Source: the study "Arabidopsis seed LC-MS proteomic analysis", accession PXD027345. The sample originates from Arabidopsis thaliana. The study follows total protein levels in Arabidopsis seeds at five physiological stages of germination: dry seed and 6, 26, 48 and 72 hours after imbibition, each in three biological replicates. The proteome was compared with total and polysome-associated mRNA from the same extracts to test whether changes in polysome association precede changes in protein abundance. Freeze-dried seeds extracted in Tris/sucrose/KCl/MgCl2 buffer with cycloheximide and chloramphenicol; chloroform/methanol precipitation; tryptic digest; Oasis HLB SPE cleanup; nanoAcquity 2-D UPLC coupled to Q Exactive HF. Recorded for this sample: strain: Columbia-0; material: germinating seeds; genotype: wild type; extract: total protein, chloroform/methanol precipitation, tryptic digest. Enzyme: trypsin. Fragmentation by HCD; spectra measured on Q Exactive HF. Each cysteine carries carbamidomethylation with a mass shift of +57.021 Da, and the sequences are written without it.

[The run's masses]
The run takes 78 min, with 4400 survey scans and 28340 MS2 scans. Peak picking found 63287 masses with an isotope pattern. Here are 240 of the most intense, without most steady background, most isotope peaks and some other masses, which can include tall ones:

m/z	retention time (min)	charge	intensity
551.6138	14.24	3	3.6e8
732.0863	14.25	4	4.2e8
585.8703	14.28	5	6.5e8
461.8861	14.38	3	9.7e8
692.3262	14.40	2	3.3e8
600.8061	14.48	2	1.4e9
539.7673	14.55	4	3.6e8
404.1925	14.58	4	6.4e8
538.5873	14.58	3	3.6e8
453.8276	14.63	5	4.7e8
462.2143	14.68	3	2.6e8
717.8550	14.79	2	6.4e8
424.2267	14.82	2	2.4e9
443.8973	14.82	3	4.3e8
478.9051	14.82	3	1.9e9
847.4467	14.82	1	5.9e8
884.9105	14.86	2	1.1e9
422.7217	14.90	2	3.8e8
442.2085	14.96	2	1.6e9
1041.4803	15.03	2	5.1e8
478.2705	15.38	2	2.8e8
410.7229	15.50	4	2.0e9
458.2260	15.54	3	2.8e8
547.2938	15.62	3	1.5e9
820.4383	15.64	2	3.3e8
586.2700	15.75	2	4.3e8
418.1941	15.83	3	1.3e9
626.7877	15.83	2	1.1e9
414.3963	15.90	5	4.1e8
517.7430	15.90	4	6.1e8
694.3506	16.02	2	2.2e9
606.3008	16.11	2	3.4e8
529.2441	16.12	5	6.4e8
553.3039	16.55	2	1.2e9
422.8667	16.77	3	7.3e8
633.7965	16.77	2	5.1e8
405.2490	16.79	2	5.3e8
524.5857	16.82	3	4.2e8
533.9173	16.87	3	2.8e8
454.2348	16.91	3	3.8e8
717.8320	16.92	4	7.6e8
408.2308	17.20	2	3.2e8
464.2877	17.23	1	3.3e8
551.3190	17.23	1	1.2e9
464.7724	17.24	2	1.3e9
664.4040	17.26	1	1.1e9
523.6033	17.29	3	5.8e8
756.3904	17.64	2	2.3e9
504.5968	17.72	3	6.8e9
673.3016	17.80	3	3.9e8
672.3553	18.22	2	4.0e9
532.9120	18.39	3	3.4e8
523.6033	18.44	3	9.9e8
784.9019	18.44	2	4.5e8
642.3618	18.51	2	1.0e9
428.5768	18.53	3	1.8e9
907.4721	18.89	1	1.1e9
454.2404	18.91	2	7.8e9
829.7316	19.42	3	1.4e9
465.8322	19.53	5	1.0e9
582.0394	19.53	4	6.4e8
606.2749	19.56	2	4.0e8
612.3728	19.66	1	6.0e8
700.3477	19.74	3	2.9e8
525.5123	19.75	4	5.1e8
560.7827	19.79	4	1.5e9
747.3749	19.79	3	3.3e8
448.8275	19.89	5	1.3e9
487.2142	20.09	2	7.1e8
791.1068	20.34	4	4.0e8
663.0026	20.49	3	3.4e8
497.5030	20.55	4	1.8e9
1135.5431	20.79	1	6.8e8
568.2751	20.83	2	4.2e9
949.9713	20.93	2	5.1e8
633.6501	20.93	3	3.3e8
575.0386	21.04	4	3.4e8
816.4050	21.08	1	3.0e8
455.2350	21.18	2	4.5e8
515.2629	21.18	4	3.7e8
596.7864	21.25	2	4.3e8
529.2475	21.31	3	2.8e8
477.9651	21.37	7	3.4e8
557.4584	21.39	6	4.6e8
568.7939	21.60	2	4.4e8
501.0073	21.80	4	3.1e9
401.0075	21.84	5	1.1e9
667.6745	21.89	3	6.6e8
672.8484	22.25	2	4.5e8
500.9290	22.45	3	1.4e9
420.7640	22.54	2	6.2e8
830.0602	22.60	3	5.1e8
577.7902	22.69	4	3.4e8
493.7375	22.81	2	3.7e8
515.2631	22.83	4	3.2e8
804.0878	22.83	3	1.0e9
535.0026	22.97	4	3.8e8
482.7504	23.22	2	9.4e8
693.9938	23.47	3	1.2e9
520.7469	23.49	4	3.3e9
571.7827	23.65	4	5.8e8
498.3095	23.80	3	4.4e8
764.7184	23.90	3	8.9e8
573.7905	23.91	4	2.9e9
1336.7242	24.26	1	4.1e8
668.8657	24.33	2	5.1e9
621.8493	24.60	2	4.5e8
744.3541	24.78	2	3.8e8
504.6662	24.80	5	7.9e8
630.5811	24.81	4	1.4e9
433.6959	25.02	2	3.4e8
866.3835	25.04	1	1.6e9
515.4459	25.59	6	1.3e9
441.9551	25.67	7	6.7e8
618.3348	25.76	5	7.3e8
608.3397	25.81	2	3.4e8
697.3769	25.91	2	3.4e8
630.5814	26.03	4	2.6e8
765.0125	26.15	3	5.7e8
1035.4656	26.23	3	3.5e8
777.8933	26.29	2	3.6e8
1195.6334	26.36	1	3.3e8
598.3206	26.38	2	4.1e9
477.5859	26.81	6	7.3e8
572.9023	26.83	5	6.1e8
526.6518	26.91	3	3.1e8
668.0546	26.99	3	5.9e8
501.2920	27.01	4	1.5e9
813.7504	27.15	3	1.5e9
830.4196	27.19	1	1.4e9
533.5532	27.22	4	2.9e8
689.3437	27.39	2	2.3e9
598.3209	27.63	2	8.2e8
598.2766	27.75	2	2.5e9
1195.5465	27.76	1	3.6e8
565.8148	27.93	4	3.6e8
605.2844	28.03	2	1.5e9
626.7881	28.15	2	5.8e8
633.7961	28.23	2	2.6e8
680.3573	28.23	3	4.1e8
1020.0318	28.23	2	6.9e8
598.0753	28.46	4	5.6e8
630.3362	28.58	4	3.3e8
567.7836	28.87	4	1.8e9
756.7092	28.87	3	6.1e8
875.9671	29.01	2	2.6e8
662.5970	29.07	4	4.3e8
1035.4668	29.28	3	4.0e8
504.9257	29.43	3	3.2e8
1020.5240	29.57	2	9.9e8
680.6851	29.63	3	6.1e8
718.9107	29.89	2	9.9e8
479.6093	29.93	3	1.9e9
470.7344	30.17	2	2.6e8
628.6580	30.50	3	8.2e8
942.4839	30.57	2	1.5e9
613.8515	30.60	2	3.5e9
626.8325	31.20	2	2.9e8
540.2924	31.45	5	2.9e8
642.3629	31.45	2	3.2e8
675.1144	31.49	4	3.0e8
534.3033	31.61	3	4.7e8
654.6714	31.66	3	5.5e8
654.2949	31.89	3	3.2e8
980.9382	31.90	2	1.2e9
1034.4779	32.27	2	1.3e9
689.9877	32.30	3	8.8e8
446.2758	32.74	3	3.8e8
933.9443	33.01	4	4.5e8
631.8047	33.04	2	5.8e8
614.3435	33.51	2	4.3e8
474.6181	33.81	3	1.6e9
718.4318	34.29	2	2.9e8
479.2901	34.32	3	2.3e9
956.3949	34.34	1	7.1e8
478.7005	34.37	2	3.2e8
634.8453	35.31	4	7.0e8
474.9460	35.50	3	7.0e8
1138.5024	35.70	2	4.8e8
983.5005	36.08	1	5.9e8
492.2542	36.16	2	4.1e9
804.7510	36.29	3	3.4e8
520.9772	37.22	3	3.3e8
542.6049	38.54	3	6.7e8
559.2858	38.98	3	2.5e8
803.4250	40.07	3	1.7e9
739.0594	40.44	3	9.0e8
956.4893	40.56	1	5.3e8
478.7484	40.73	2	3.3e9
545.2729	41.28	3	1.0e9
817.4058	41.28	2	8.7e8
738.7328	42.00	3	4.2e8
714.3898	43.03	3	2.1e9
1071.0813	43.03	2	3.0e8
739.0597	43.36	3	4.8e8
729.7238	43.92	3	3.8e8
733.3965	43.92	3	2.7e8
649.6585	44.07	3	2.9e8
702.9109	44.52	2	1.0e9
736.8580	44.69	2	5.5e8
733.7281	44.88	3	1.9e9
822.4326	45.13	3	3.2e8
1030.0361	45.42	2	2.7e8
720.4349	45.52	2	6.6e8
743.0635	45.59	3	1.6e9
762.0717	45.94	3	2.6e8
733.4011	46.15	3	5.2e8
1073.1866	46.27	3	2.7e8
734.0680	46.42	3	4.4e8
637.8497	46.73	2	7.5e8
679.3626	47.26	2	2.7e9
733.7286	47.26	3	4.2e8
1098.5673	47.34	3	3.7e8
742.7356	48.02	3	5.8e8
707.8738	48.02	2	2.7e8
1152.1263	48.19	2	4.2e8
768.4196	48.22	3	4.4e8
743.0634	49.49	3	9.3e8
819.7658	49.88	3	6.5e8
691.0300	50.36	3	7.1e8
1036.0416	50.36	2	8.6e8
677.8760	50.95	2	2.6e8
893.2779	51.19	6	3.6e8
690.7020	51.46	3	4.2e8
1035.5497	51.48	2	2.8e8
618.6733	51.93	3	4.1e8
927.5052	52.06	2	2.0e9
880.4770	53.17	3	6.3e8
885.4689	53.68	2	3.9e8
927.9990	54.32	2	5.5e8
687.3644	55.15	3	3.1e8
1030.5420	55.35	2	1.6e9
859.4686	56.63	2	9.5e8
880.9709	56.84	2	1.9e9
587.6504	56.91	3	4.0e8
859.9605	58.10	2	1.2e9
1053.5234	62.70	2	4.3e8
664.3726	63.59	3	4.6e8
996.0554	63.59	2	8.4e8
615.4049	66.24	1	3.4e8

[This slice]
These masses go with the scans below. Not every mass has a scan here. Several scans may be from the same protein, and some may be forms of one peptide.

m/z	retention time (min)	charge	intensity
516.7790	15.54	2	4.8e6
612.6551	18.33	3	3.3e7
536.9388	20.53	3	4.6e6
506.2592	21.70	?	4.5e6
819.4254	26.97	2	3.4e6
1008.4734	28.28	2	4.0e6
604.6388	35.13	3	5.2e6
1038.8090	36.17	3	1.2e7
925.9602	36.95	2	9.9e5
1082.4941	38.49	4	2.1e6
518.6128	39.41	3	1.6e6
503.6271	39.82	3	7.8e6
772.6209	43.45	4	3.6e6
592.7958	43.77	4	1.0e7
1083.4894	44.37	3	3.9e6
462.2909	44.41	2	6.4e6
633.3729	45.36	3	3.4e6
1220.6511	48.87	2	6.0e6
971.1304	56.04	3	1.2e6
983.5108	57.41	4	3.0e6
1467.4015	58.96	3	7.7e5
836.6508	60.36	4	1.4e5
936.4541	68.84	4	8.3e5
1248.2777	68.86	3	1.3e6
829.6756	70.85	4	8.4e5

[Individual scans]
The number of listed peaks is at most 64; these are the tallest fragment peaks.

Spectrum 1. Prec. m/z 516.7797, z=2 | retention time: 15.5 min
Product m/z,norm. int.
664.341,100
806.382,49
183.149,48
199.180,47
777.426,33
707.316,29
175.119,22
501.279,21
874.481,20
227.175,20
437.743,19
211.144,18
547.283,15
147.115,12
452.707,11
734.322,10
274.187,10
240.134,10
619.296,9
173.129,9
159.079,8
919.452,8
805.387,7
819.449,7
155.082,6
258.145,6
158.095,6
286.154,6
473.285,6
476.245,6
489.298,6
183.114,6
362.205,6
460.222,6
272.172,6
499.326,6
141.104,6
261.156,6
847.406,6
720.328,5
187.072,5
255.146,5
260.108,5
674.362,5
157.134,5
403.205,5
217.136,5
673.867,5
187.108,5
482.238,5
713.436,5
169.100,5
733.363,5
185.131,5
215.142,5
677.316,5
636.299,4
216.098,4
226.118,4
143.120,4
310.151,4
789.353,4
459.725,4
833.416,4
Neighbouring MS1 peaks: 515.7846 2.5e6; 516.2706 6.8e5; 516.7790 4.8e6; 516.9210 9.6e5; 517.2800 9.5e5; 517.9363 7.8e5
Proposed peptides:
1) LIVCANTNK 99%
Protein: Glutathione reductase, chloroplastic (EMB2360, P42770)
Annotation:
ion	m/z
y1	147.115
a2	199.180
b2	227.175
y2	261.156
y3	362.205
y4	476.245
y5	547.283
y6	707.316
y7-NH3	789.353
y7	806.382
y8	919.452

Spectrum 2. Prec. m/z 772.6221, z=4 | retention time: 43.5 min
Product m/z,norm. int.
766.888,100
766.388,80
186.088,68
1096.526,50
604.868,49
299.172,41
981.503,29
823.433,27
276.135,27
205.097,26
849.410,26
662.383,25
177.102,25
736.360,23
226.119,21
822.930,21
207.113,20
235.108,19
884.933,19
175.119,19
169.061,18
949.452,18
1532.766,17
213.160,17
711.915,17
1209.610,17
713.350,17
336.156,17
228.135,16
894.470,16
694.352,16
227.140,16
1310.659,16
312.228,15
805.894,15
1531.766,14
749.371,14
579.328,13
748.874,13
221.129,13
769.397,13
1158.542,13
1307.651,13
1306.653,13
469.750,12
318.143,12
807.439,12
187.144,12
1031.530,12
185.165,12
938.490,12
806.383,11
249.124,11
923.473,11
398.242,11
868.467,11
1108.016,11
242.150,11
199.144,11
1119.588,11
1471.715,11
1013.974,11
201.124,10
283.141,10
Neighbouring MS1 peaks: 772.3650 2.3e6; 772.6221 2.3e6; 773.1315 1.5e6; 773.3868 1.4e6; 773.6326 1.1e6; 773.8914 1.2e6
Proposed peptides:
1) GFAFVTFTSTEEASNAMQLDGQDLHGRR at M+2 90%
Protein: Glycine-rich RNA-binding protein 5, mitochondrial (RBG5, Q9C909)
Annotation:
ion	m/z
y1	175.119
a2	177.102
b2	205.097
b3	276.135
int. FTS-H2O	318.143
int. FTS	336.156
y8^2	469.750
y12^2	713.350
y13^2	748.874
y13^2 13C	749.371
y14^2	805.894
y15^2	849.410
y16^2	884.933
y8	938.490
y17^2	949.452
y18^2	1013.974
y20^2	1108.016
y21^2	1158.542

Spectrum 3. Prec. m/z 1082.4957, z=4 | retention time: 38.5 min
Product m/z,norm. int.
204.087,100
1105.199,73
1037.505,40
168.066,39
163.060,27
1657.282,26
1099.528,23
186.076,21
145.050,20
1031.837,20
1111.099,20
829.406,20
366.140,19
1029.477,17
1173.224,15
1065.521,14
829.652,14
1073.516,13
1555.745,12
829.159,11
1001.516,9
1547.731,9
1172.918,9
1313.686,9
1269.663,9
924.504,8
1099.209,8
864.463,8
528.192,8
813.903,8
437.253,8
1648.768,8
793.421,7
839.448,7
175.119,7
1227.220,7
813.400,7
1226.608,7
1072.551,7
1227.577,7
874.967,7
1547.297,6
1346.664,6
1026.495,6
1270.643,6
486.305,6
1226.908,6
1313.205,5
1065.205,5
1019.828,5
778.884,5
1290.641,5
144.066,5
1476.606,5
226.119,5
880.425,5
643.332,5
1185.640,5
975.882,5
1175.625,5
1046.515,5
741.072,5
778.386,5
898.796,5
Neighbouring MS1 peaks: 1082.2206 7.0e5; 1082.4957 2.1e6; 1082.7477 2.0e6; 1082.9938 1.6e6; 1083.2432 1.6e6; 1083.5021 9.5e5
Proposed peptides:
1) CPGGN[Glycan:HexNAc2Hex5]SSTEPYIVAHNQLLAHAAAVDVYR 90%
Protein: Myrosinase 1 (TGG1, P37702)
Annotation:
ion	m/z
HexNAc fragment oxonium	144.066
HexNAc-2H2O oxonium	168.066
y1	175.119
HexNAc-H2O oxonium	186.076
HexNAc oxonium	204.087
HexHexNAc oxonium	366.140
y3	437.253
Hex2HexNAc oxonium	528.192
y20^3	741.072
Y0^4	778.386
y7	793.421
Y1^4	829.159
Y1^4 13C	829.406
Y1^4 13C2	829.652
y15^2	839.448
y8	864.463
y16^2	874.967
y17^2	924.504
y9	1001.516
Y0^3	1037.505
b20-H2O^2	1046.515
y10	1072.551
Y1^3	1105.199
y20^2	1111.099
y21^2	1175.625
y11	1185.640
Y3^3	1226.908
y23^2	1269.663
Y0^2	1555.745
Y1^2	1657.282

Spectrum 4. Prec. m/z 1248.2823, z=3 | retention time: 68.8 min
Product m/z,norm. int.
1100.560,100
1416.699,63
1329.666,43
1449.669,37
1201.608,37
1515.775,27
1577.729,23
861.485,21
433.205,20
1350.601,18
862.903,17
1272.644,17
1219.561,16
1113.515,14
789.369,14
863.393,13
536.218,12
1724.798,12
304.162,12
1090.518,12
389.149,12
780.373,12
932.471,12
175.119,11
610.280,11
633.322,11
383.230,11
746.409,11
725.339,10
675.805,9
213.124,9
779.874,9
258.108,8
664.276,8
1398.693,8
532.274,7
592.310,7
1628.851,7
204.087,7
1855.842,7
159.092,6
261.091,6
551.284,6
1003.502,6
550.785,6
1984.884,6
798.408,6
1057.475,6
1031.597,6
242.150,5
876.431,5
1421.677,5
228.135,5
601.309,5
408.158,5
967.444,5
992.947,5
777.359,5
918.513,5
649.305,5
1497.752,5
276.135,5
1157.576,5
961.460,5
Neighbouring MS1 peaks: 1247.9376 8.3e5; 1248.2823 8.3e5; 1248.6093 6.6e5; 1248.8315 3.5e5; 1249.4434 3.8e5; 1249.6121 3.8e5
Proposed peptides:
1) LAEQAERYEEMVQFMEQLVSGATPAGELTVEER at M+2 90%
Protein: 14-3-3-like protein G-BOX factor 14 kappa (GRF8, P48348)
Annotation:
ion	m/z
y1	175.119
int. VQ	228.135
int. QL	242.150
int. EQ	258.108
int. EM	261.091
int. QF	276.135
y2	304.162
int. MEQ	389.149
int. FME	408.158
y3	433.205
y4	532.274
int. QFME	536.218
y10^2	550.785
y10^2 13C	551.284
y11^2	601.309
b10^2	610.280
y5	633.322
b11^2	675.805
b12^2	725.339
y6	746.409
b13^2	789.369
b7	798.408
b14^2	862.903
y8	932.471
b16^2	992.947
y9	1003.502
b9	1090.518
y10	1100.560
b18^2	1113.515
y11	1201.608
b10	1219.561
y12	1272.644
y13	1329.666
b11	1350.601
y14-H2O	1398.693
y14	1416.699
a12	1421.677
b12	1449.669
y15-H2O	1497.752
y15	1515.775
b13	1577.729
y16	1628.851
b14	1724.798
b15	1855.842
b16	1984.884

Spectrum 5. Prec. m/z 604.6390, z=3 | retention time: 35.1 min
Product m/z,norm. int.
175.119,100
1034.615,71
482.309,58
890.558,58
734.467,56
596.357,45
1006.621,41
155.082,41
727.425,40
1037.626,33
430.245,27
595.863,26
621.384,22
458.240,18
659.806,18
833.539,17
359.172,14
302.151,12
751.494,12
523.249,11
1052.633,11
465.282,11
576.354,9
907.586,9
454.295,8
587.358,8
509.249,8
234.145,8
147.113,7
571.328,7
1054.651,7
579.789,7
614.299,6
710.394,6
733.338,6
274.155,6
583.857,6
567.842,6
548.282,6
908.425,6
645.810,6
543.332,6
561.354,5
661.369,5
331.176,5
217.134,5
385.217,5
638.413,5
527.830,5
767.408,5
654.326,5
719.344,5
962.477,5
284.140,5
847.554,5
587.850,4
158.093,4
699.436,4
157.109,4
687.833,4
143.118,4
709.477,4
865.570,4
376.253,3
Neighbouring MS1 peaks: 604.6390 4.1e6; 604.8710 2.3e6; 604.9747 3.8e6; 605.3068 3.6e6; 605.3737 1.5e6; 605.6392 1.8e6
Proposed peptides:
1) RIDYLCSHLCFLSK 90%
Protein: Myrosinase 1 (TGG1, P37702)
Annotation:
ion	m/z
y1	147.113
y2	234.145
b3	385.217
b8^2	523.249
b4	548.282
b9^2	579.789
y5	654.326
b10^2	659.806
b5	661.369
b11^2	733.338
y6	767.408
b7	908.425

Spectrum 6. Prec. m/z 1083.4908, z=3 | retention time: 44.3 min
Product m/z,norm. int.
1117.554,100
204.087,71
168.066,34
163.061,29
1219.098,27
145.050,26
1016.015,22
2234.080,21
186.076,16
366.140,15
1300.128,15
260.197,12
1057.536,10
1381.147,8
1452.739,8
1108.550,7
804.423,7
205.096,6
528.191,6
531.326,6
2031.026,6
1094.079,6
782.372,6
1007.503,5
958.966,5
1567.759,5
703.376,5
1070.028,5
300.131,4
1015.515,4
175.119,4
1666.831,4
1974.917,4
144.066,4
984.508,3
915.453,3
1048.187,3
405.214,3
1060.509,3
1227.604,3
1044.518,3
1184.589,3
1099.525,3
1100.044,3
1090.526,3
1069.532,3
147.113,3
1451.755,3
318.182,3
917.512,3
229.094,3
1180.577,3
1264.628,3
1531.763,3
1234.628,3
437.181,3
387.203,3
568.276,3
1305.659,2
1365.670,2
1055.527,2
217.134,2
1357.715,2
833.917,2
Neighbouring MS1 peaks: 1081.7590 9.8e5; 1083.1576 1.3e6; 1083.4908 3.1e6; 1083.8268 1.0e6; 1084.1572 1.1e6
Proposed peptides:
1) FGLSYVDFAN[Glycan:HexNAc2Hex5]ITGDRDLK at M+1 90%
Protein: Myrosinase 1 (TGG1, P37702)
Annotation:
ion	m/z
HexNAc fragment oxonium	144.066
y1	147.113
HexNAc-2H2O oxonium	168.066
HexNAc-H2O oxonium	186.076
HexNAc oxonium	204.087
b2	205.096
y2	260.197
b3	318.182
HexHexNAc oxonium	366.140
b4-H2O	387.203
b4	405.214
Hex2HexNAc oxonium	528.191
y4	531.326
b5	568.276
y6	703.376
b7	782.372
y7	804.423
y8	917.512
Y0^2	1016.015
Y1^2	1117.554
Y2^2	1219.098
b11	1227.604
Y3^2	1300.128
Y4^2	1381.147
Y0	2031.026
Y1	2234.080

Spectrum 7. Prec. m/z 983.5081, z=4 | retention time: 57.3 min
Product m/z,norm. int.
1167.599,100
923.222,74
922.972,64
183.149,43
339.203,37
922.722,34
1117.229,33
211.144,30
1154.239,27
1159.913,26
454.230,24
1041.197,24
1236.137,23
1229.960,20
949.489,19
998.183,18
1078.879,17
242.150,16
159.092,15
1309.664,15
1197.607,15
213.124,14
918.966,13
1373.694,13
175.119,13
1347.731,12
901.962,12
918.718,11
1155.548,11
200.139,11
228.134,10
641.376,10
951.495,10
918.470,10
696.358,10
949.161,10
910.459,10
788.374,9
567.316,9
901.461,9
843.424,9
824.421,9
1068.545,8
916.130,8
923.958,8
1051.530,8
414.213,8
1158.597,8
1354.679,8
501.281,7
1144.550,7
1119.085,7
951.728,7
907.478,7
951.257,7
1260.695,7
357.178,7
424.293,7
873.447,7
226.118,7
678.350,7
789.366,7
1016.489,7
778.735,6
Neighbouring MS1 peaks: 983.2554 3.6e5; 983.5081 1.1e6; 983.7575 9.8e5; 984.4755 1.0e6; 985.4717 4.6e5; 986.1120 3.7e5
Proposed peptides:
1) AGLPLQ[Deamidated]DLEFVQFHPTGIYGAGCLITEGSRGEGGILR at M+1 45%
2) AGLPLQDLEFVQFHPTGIYGAGCLITEGSRGEGGILR at M+2 40%
The 1 Da shift has two readings: isotope or deamidation.
Protein: Succinate dehydrogenase [ubiquinone] flavoprotein subunit 1, mitochondrial (SDH1-1, O82663)
Annotation, taking the likeliest candidate:
ion	m/z
y1	175.119
int. GGI	228.134
b3	242.150
b4	339.203
int. EGGI	357.178
y10^2	501.281
b7-H2O	678.350
b7	696.358
y23^3	778.735
y24^3	824.421
y17^2	873.447
y18^2	901.962
y26^3	916.130
y34^4	922.972
y34^4 13C	923.222
y27^3	949.161
y27^3 13C	949.489
y28^3	998.183
y29^3	1041.197
y21^2	1068.545
y30^3	1078.879
y31^3	1117.229
y23-H2O^2	1158.597
y23^2	1167.599
y24^2	1236.137
y25^2	1309.664
y26^2	1373.694

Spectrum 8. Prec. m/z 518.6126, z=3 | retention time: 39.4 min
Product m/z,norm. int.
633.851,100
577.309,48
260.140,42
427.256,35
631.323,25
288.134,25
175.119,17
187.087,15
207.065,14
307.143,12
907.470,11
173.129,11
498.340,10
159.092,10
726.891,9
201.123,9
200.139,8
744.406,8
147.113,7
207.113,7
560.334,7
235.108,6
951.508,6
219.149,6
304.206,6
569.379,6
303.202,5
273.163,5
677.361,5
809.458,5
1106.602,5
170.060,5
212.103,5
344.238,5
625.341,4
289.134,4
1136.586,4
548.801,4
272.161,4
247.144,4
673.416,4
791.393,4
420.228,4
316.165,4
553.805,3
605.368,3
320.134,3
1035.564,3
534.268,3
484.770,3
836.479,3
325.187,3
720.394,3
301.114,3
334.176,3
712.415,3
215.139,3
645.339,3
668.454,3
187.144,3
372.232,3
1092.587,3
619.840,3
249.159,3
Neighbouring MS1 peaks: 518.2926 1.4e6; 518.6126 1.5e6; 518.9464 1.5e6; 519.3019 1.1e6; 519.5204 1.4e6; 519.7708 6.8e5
Proposed peptides:
1) TWLGQDYLFVRR 99%
Protein: Bifunctional TENA-E protein (TENA_E, Q9ASY9)
Annotation:
ion	m/z
immonium W	159.092
y1	175.119
int. FV-CO	219.149
int. FV	247.144
a2	260.140
b2	288.134
int. GQD	301.114
y6^2	427.256
y7^2	484.770
y8^2	548.801
y4-NH3	560.334
y9^2	577.309
y10-NH3^2	625.341
y10^2	633.851
y5-NH3	673.416
y11^2	726.891
y6-NH3	836.479
y7-NH3	951.508
y9-NH3	1136.586

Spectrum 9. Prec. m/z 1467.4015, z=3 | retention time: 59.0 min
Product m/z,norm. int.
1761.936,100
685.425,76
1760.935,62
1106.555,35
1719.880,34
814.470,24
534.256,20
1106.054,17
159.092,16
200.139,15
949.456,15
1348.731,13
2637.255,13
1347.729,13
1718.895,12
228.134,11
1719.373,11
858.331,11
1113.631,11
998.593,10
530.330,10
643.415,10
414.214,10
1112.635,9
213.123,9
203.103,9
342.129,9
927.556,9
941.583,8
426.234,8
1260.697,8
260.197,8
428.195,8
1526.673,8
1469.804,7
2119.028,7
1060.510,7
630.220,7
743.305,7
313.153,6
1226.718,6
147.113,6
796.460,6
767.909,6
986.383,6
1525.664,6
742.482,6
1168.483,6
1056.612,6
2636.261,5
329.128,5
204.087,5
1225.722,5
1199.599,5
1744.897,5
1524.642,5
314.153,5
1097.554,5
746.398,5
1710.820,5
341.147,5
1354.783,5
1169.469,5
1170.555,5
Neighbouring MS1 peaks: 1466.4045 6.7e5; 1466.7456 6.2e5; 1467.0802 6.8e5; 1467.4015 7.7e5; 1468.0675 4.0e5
Proposed peptides: none found

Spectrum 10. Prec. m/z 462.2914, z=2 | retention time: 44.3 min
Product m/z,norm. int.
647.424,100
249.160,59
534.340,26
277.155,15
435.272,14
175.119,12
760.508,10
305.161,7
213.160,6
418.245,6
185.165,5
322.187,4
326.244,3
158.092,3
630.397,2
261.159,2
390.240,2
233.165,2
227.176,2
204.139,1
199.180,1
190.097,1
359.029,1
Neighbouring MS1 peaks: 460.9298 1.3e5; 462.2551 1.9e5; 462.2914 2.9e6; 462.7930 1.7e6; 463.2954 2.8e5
Proposed peptides:
1) YILVLFR 99%
Protein: Protein MOTHER of FT and TFL1 (MFT, Q9XFK7)
Annotation:
ion	m/z
y1-NH3	158.092
y1	175.119
int. LV-CO	185.165
int. IL-CO	199.180
int. LV	213.160
int. IL	227.176
int. LF-CO	233.165
a2	249.160
int. LF	261.159
b2	277.155
y2-NH3	305.161
y2	322.187
int. ILV	326.244
b3	390.240
y3-NH3	418.245
y3	435.272
y4	534.340
y5-NH3	630.397
y5	647.424
y6	760.508

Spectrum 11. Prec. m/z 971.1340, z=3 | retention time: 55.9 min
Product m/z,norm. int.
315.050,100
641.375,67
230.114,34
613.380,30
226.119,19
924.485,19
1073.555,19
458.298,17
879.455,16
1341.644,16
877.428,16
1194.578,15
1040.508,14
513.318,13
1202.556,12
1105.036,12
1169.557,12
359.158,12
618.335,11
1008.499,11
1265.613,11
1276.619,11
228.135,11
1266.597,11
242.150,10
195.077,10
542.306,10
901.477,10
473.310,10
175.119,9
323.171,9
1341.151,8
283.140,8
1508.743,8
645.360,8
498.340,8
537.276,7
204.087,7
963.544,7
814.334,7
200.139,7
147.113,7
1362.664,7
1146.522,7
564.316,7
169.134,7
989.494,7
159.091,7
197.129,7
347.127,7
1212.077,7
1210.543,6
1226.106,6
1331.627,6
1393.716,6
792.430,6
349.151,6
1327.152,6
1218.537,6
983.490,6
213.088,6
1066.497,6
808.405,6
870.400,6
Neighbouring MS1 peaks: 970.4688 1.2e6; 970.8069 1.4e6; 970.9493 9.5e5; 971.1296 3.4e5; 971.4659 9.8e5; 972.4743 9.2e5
Proposed peptides:
1) TQETLEEGCQLIDKAWESFGDVQVK at M+1 99%
Protein: Succinate dehydrogenase [ubiquinone] flavoprotein subunit 1, mitochondrial (SDH1-1, O82663)
Annotation:
ion	m/z
y1	147.113
immonium W	159.091
b2-NH3	213.088
b2	230.114
b3	359.158
y4	473.310
y6	645.360
y7	792.430
b7-NH3	814.334
b8-H2O	870.400
y8	879.455
y9	1008.499
y18^2	1040.508
y19^2	1105.036
y20^2	1169.557
y10	1194.578
b21-H2O^2	1210.543
y21^2	1226.106
y11	1265.613
y22^2	1276.619
y23^2	1341.151
y23^2 13C	1341.644
y12	1393.716
y13	1508.743

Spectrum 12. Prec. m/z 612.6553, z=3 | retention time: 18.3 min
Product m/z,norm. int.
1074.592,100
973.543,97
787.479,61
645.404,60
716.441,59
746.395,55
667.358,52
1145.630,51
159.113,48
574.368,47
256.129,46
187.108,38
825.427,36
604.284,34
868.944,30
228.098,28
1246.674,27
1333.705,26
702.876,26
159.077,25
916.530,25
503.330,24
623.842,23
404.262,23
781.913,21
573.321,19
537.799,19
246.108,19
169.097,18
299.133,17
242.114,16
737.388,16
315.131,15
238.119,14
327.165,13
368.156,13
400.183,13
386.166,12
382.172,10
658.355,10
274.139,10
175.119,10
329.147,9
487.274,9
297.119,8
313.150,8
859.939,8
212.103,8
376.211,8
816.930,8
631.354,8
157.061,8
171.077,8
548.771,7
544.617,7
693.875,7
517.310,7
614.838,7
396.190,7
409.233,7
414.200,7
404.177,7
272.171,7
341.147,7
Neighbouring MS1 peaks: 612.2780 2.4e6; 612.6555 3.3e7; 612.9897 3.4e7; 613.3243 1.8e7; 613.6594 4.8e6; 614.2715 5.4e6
Proposed peptides:
1) VSSASASTATGEAAAAVTRK 99%
Protein: UPF0540 protein At1g62080 (At1g62080, O04575)
Annotation:
ion	m/z
int. SA	159.077
a2	159.113
b2-H2O	169.097
b2	187.108
int. SSA-H2O	228.098
int. SSA	246.108
b3-H2O	256.129
b3	274.139
b4-H2O	327.165
int. GEAA	329.147
y3	404.262
b5-H2O	414.200
y10^2	487.274
y4	503.330
y11^2	537.799
y12^2	573.321
y5	574.368
y13-H2O^2	614.838
y13^2	623.842
y6	645.404
y14-H2O^2	658.355
y14^2	667.358
y15-H2O^2	693.875
y15^2	702.876
y7	716.441
y16-H2O^2	737.388
y16^2	746.395
y17^2	781.913
y8	787.479
y18^2	825.427
y19-H2O^2	859.939
y19^2	868.944
y9	916.530
y10	973.543
y11	1074.592
y12	1145.630
y13	1246.674
y14	1333.705

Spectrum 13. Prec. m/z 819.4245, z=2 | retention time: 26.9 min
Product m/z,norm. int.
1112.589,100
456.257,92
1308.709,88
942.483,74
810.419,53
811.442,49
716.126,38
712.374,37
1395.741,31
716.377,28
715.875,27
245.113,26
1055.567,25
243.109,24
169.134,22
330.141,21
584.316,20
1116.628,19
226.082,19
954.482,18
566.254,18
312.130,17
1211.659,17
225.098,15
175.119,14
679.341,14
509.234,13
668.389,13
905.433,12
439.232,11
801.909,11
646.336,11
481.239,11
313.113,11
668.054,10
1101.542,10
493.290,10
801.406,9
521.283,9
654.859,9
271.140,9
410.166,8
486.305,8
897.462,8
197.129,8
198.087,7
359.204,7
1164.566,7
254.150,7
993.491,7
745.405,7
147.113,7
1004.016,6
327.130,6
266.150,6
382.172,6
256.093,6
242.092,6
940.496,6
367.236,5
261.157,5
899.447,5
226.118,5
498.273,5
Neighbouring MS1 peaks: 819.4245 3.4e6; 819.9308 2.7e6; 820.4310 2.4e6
Proposed peptides:
1) QNSPVGLMVQQPPSR 99%
Protein: Protein MOTHER of FT and TFL1 (MFT, Q9XFK7)
Annotation:
ion	m/z
int. PV-CO	169.134
y1	175.119
int. PV	197.129
b2-H2O	225.098
b2-NH3	226.082
int. QP	226.118
b2	243.109
int. PVG	254.150
b3-H2O	312.130
b3-NH3	313.113
b3	330.141
y3	359.204
int. PVGL	367.236
b4-NH3	410.166
y4-NH3	439.232
y4	456.257
int. PVGLM	498.273
b5-NH3	509.234
b6-NH3	566.254
y5	584.316
y12^2	654.859
b7-NH3	679.341
y6	712.374
parent-H2O^2	810.419
y7	811.442
y8	942.483
y9	1055.567
y10	1112.589
y11	1211.659
y12	1308.709
y13	1395.741

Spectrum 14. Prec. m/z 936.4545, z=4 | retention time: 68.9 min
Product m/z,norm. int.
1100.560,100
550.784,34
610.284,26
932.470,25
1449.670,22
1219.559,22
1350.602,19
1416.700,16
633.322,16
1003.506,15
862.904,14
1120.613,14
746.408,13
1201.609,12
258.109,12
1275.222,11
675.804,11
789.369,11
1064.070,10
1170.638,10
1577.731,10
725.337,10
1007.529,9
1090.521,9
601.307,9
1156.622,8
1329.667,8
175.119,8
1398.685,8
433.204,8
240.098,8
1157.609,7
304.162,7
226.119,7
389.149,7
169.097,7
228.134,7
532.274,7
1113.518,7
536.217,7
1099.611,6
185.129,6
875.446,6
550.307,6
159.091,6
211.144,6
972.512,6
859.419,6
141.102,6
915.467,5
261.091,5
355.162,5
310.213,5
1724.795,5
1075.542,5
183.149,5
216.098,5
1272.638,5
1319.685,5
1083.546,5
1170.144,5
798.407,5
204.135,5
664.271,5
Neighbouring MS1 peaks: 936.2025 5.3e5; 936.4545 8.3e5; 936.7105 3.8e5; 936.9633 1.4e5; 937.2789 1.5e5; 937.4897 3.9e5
Proposed peptides:
1) LAEQAERYEEMVQFMEQLVSGATPAGELTVEER at M+2 99%
Protein: 14-3-3-like protein G-BOX factor 14 kappa (GRF8, P48348)
Annotation:
ion	m/z
int. PA-CO	141.102
int. PA	169.097
y1	175.119
b2	185.129
int. SGA	216.098
int. PAG	226.119
int. VQ	228.134
int. EQ-H2O	240.098
int. EQ	258.109
int. EM	261.091
y2	304.162
int. PAGE	355.162
int. MEQ	389.149
y3	433.204
y4	532.274
int. QFME	536.217
y10^2	550.784
y11^2	601.307
b10^2	610.284
y5	633.322
b11^2	675.804
b12^2	725.337
y6	746.408
b13^2	789.369
b7	798.407
b14^2	862.904
y7	875.446
y8	932.470
y9	1003.506
b9	1090.521
y10	1100.560
b18^2	1113.518
y11	1201.609
b10	1219.559
y12	1272.638
y13	1329.667
b11	1350.602
y14-H2O	1398.685
y14	1416.700
b12	1449.670
b13	1577.731
b14	1724.795

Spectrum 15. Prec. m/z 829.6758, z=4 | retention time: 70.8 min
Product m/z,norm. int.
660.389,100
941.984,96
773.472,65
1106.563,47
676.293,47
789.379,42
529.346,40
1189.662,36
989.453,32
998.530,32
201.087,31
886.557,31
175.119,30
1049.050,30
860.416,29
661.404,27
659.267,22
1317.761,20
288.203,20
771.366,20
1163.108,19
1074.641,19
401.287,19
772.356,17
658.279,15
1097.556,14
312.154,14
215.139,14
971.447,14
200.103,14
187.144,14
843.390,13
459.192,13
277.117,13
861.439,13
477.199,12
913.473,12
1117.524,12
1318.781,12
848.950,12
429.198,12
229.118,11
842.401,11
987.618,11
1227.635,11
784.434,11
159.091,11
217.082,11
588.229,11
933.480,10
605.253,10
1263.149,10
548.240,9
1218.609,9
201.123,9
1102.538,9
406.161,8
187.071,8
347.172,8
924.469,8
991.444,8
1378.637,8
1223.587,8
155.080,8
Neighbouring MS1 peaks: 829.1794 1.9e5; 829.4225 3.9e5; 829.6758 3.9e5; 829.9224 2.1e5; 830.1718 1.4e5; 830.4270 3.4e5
Proposed peptides:
1) QAFEEAIAELDTLGEESYKDSTLIMQLLR at M+2 99%
Protein: 14-3-3-like protein G-BOX factor 14 kappa (GRF8, P48348) (or a close relative)
Annotation:
ion	m/z
y1	175.119
int. GE	187.071
int. TL-CO	187.144
b2	200.103
int. EA	201.087
int. LD-CO	201.123
int. TL	215.139
int. DT	217.082
int. LD	229.118
int. FE	277.117
y2	288.203
b3	347.172
y3	401.287
int. FEE	406.161
int. AELD	429.198
b4-NH3	459.192
int. AFEE	477.199
y4	529.346
b5-NH3	588.229
b5	605.253
b6-H2O	658.279
b6-NH3	659.267
y5	660.389
b6	676.293
b7-H2O	771.366
b7-NH3	772.356
y6	773.472
y13^2	784.434
b7	789.379
b8-H2O	842.401
b8-NH3	843.390
y14^2	848.950
b8	860.416
y7	886.557
y15^2	913.473
y16-NH3^2	933.480
y16^2	941.984
b9-H2O	971.447
b9	989.453
y17^2	998.530
y18^2	1049.050
y9	1074.641
y19-H2O^2	1097.556
b10	1102.538
y19^2	1106.563
y20^2	1163.108
y10	1189.662
y21-H2O^2	1218.609
y21^2	1227.635
y22^2	1263.149
y11	1317.761

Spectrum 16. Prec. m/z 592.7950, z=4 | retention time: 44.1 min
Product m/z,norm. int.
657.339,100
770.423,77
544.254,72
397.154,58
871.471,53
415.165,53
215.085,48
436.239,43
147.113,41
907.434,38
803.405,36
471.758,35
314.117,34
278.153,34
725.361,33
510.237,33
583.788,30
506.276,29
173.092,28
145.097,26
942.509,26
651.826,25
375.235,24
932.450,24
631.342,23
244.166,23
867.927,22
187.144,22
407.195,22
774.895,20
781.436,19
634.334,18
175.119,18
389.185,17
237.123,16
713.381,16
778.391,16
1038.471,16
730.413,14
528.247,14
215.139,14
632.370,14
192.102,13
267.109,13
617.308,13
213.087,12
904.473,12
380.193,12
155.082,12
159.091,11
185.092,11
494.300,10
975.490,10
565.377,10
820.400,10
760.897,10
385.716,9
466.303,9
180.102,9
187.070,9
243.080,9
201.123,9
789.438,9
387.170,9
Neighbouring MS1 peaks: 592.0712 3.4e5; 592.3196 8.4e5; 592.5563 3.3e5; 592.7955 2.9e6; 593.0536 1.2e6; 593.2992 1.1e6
Proposed peptides:
1) VLRGFDEDVRDFVGEQMSLR 90%
Protein: Glutathione reductase, chloroplastic (EMB2360, P42770)
Annotation:
ion	m/z
y1	175.119
y3	375.235
y4	506.276
y5-NH3	617.308
y5	634.334
b11^2	651.826
b12^2	725.361
b13^2	774.895
b14^2	803.405
y7	820.400
b15^2	867.927
b8	932.450

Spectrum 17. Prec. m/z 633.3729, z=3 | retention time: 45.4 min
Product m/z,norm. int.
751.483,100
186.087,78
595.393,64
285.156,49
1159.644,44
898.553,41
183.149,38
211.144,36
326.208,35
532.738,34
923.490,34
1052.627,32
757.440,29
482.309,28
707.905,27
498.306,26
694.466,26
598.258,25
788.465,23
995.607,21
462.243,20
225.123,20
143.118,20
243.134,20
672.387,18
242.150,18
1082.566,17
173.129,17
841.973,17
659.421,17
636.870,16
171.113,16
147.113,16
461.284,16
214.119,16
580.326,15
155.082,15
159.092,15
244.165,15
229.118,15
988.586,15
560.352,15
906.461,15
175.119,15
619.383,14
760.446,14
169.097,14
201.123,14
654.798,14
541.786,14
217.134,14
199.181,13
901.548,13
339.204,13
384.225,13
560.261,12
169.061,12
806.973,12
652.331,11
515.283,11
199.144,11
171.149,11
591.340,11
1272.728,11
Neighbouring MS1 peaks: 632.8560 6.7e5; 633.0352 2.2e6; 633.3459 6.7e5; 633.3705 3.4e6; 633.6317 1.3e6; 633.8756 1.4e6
Proposed peptides:
1) ANVVVAALGNSLEVVASRK at M+1 99%
Protein: Protein DJ-1 homolog B (DJ1B, Q9MAH3)
Annotation:
ion	m/z
y1	147.113
b2-NH3	169.061
b2	186.087
int. VAA	242.150
b3	285.156
b4	384.225
y4	461.284
y5	560.352
y11^2	580.326
y12^2	636.870
y6	659.421
y13^2	672.387
y14^2	707.905
y15^2	757.440
y7	788.465
y16^2	806.973
y8	901.548
y9	988.586
y11	1159.644
y12	1272.728

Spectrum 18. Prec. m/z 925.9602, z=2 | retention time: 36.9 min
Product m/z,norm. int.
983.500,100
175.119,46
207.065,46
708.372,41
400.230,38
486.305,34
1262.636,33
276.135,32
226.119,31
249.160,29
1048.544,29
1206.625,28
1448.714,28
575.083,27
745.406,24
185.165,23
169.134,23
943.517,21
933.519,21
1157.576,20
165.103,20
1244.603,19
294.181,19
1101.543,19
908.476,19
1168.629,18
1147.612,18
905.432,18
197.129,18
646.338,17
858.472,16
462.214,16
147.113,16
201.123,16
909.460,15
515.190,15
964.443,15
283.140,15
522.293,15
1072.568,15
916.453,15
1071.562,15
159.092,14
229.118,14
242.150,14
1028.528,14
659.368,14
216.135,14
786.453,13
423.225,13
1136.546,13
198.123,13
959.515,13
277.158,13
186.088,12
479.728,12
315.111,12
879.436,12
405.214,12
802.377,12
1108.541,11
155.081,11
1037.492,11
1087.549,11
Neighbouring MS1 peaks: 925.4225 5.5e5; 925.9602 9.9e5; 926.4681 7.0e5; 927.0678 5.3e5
Proposed peptides:
1) EGSKWDVDFSTVVPQR at M+1 99%
Protein: Bifunctional TENA-E protein (TENA_E, Q9ASY9)
Annotation:
ion	m/z
immonium W	159.092
y1	175.119
y3	400.230
y7	786.453
b7	802.377
parent-H2O^2	916.453
y8	933.519
y9	1048.544
y10	1147.612
y11	1262.636
y12	1448.714

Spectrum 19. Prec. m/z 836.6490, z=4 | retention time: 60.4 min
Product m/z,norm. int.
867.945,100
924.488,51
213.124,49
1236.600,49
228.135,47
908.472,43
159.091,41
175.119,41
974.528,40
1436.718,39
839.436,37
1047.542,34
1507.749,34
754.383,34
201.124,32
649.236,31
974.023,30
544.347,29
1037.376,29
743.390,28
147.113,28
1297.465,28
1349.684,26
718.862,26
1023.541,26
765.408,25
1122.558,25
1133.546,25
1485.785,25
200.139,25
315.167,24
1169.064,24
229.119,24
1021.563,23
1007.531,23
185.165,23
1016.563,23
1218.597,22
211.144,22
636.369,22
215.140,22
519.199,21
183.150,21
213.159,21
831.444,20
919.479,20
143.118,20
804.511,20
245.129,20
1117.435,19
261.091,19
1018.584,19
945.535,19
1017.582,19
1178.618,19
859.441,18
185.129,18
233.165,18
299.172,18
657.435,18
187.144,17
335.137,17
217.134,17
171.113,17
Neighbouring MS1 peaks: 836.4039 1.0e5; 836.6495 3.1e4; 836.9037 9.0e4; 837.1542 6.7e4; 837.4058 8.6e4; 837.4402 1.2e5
Proposed peptides:
1) ACKDSGESSDMEVVLGGIASLNDEIEWFKR at M+1 99%
Protein: Bifunctional TENA-E protein (TENA_E, Q9ASY9)
Annotation:
ion	m/z
int. LG-CO	143.118
immonium W	159.091
int. LG	171.113
y1	175.119
int. IA	185.129
int. VL-CO	185.165
int. LN-CO	200.139
int. SL	201.124
int. VL	213.159
y3-NH3^2	217.134
int. LN	228.135
int. EV	229.119
int. ME	261.091
int. GGIA	299.172
int. SLN	315.167
b10^2	519.199
y4	636.369
b12^2	649.236
y11^2	718.862
y12^2	754.383
y5	765.408
y14^2	839.436
y15-NH3^2	859.441
y15^2	867.945
y16^2	924.488
y17^2	974.023
y17^2 13C	974.528
y7	1007.531
y18^2	1023.541
b10	1037.376
y8	1122.558
y9-H2O	1218.597
y9	1236.600
b12	1297.465
y10	1349.684
y11	1436.718
y12	1507.749

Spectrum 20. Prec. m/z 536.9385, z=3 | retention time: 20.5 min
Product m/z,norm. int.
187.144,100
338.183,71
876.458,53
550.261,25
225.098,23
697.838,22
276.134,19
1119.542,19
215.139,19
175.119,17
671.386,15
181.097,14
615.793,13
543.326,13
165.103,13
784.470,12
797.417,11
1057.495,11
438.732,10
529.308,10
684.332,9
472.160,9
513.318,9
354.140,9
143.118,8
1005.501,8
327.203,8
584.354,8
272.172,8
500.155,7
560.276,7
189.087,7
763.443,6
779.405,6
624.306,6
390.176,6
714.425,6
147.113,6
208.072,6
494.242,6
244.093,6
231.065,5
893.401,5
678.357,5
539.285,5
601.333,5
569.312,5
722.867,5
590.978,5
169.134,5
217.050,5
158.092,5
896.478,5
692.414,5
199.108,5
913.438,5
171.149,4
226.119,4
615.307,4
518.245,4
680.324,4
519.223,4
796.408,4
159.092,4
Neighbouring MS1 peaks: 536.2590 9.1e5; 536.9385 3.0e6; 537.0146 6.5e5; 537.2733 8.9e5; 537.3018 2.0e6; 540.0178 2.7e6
Proposed peptides:
1) TLFQNEPTKPDYR 99%
Protein: Glutathione reductase, chloroplastic (EMB2360, P42770)
Annotation:
ion	m/z
y1-NH3	158.092
y1	175.119
int. PT-H2O	181.097
a2	187.144
int. PT	199.108
b2	215.139
int. NE	244.093
int. FQ	276.134
int. PTK	327.203
y2	338.183
int. FQN	390.176
y7^2	438.732
int. FQNE	519.223
int. PTKPD	539.285
y4	550.261
y9^2	560.276
y10-NH3^2	615.793
y10^2	624.306
y5	678.357
y11^2	697.838
y6	779.405
y7	876.458
b8-H2O	913.438
y8	1005.501
y9	1119.542

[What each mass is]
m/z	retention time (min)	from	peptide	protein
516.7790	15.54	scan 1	LIVCANTNK	EMB2360
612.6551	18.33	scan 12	VSSASASTATGEAAAAVTRK	At1g62080
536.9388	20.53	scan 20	TLFQNEPTKPDYR	EMB2360
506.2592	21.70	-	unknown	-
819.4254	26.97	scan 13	QNSPVGLMVQQPPSR	MFT
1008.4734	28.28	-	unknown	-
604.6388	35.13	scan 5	RIDYLCSHLCFLSK	TGG1
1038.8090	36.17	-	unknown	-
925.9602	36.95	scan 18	EGSKWDVDFSTVVPQR at M+1	TENA_E
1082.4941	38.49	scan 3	CPGGN[Glycan:HexNAc2Hex5]SSTEPYIVAHNQLLAHAAAVDVYR	TGG1
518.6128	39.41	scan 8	TWLGQDYLFVRR	TENA_E
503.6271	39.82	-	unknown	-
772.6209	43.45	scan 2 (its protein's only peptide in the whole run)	GFAFVTFTSTEEASNAMQLDGQDLHGRR at M+2	RBG5 (rests on one peptide)
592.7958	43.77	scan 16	VLRGFDEDVRDFVGEQMSLR	EMB2360
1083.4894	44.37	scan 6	FGLSYVDFAN[Glycan:HexNAc2Hex5]ITGDRDLK at M+1	TGG1
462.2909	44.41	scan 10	YILVLFR	MFT
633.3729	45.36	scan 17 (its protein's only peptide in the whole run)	ANVVVAALGNSLEVVASRK at M+1	DJ1B (rests on one peptide)
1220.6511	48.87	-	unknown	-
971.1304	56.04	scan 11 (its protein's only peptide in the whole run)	TQETLEEGCQLIDKAWESFGDVQVK at M+1	SDH1-1 (rests on one peptide)
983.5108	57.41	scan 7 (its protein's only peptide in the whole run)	AGLPLQ[Deamidated]DLEFVQFHPTGIYGAGCLITEGSRGEGGILR at M+1 (uncertain)	SDH1-1 (rests on one peptide)
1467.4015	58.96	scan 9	unknown	-
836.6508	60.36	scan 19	ACKDSGESSDMEVVLGGIASLNDEIEWFKR at M+1	TENA_E
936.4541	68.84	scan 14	LAEQAERYEEMVQFMEQLVSGATPAGELTVEER at M+2	GRF8
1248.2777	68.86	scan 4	LAEQAERYEEMVQFMEQLVSGATPAGELTVEER at M+2	GRF8
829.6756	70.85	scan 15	QAFEEAIAELDTLGEESYKDSTLIMQLLR at M+2	GRF8 (or a close relative)

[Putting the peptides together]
- Scans 1, 16 and 20: 3 peptides of Glutathione reductase, chloroplastic (EMB2360, P42770). These scans cover residues 295-314, 417-429 and 483-491 of its 565 residues.
- Scans 3, 5 and 6: 3 peptides of Myrosinase 1 (TGG1, P37702). These scans cover residues 232-260, 440-453 and 484-501 of its 541 residues.
- Scans 4, 14 and 15: 2 peptides of 14-3-3-like protein G-BOX factor 14 kappa (GRF8, P48348). These scans cover residues 16-48 and 203-231 of its 248 residues. 1 of the peptides could also come from a close relative.
- Scans 7 and 11: 2 peptides of Succinate dehydrogenase [ubiquinone] flavoprotein subunit 1, mitochondrial (SDH1-1, O82663). These scans cover residues 272-308 and 518-542 of its 634 residues.
- Scans 8, 18 and 19: 3 peptides of Bifunctional TENA-E protein (TENA_E, Q9ASY9). These scans cover residues 42-53 and 65-110 of its 221 residues.
- Scans 10 and 13: 2 peptides of Protein MOTHER of FT and TFL1 (MFT, Q9XFK7). These scans cover residues 118-139 of its 173 residues.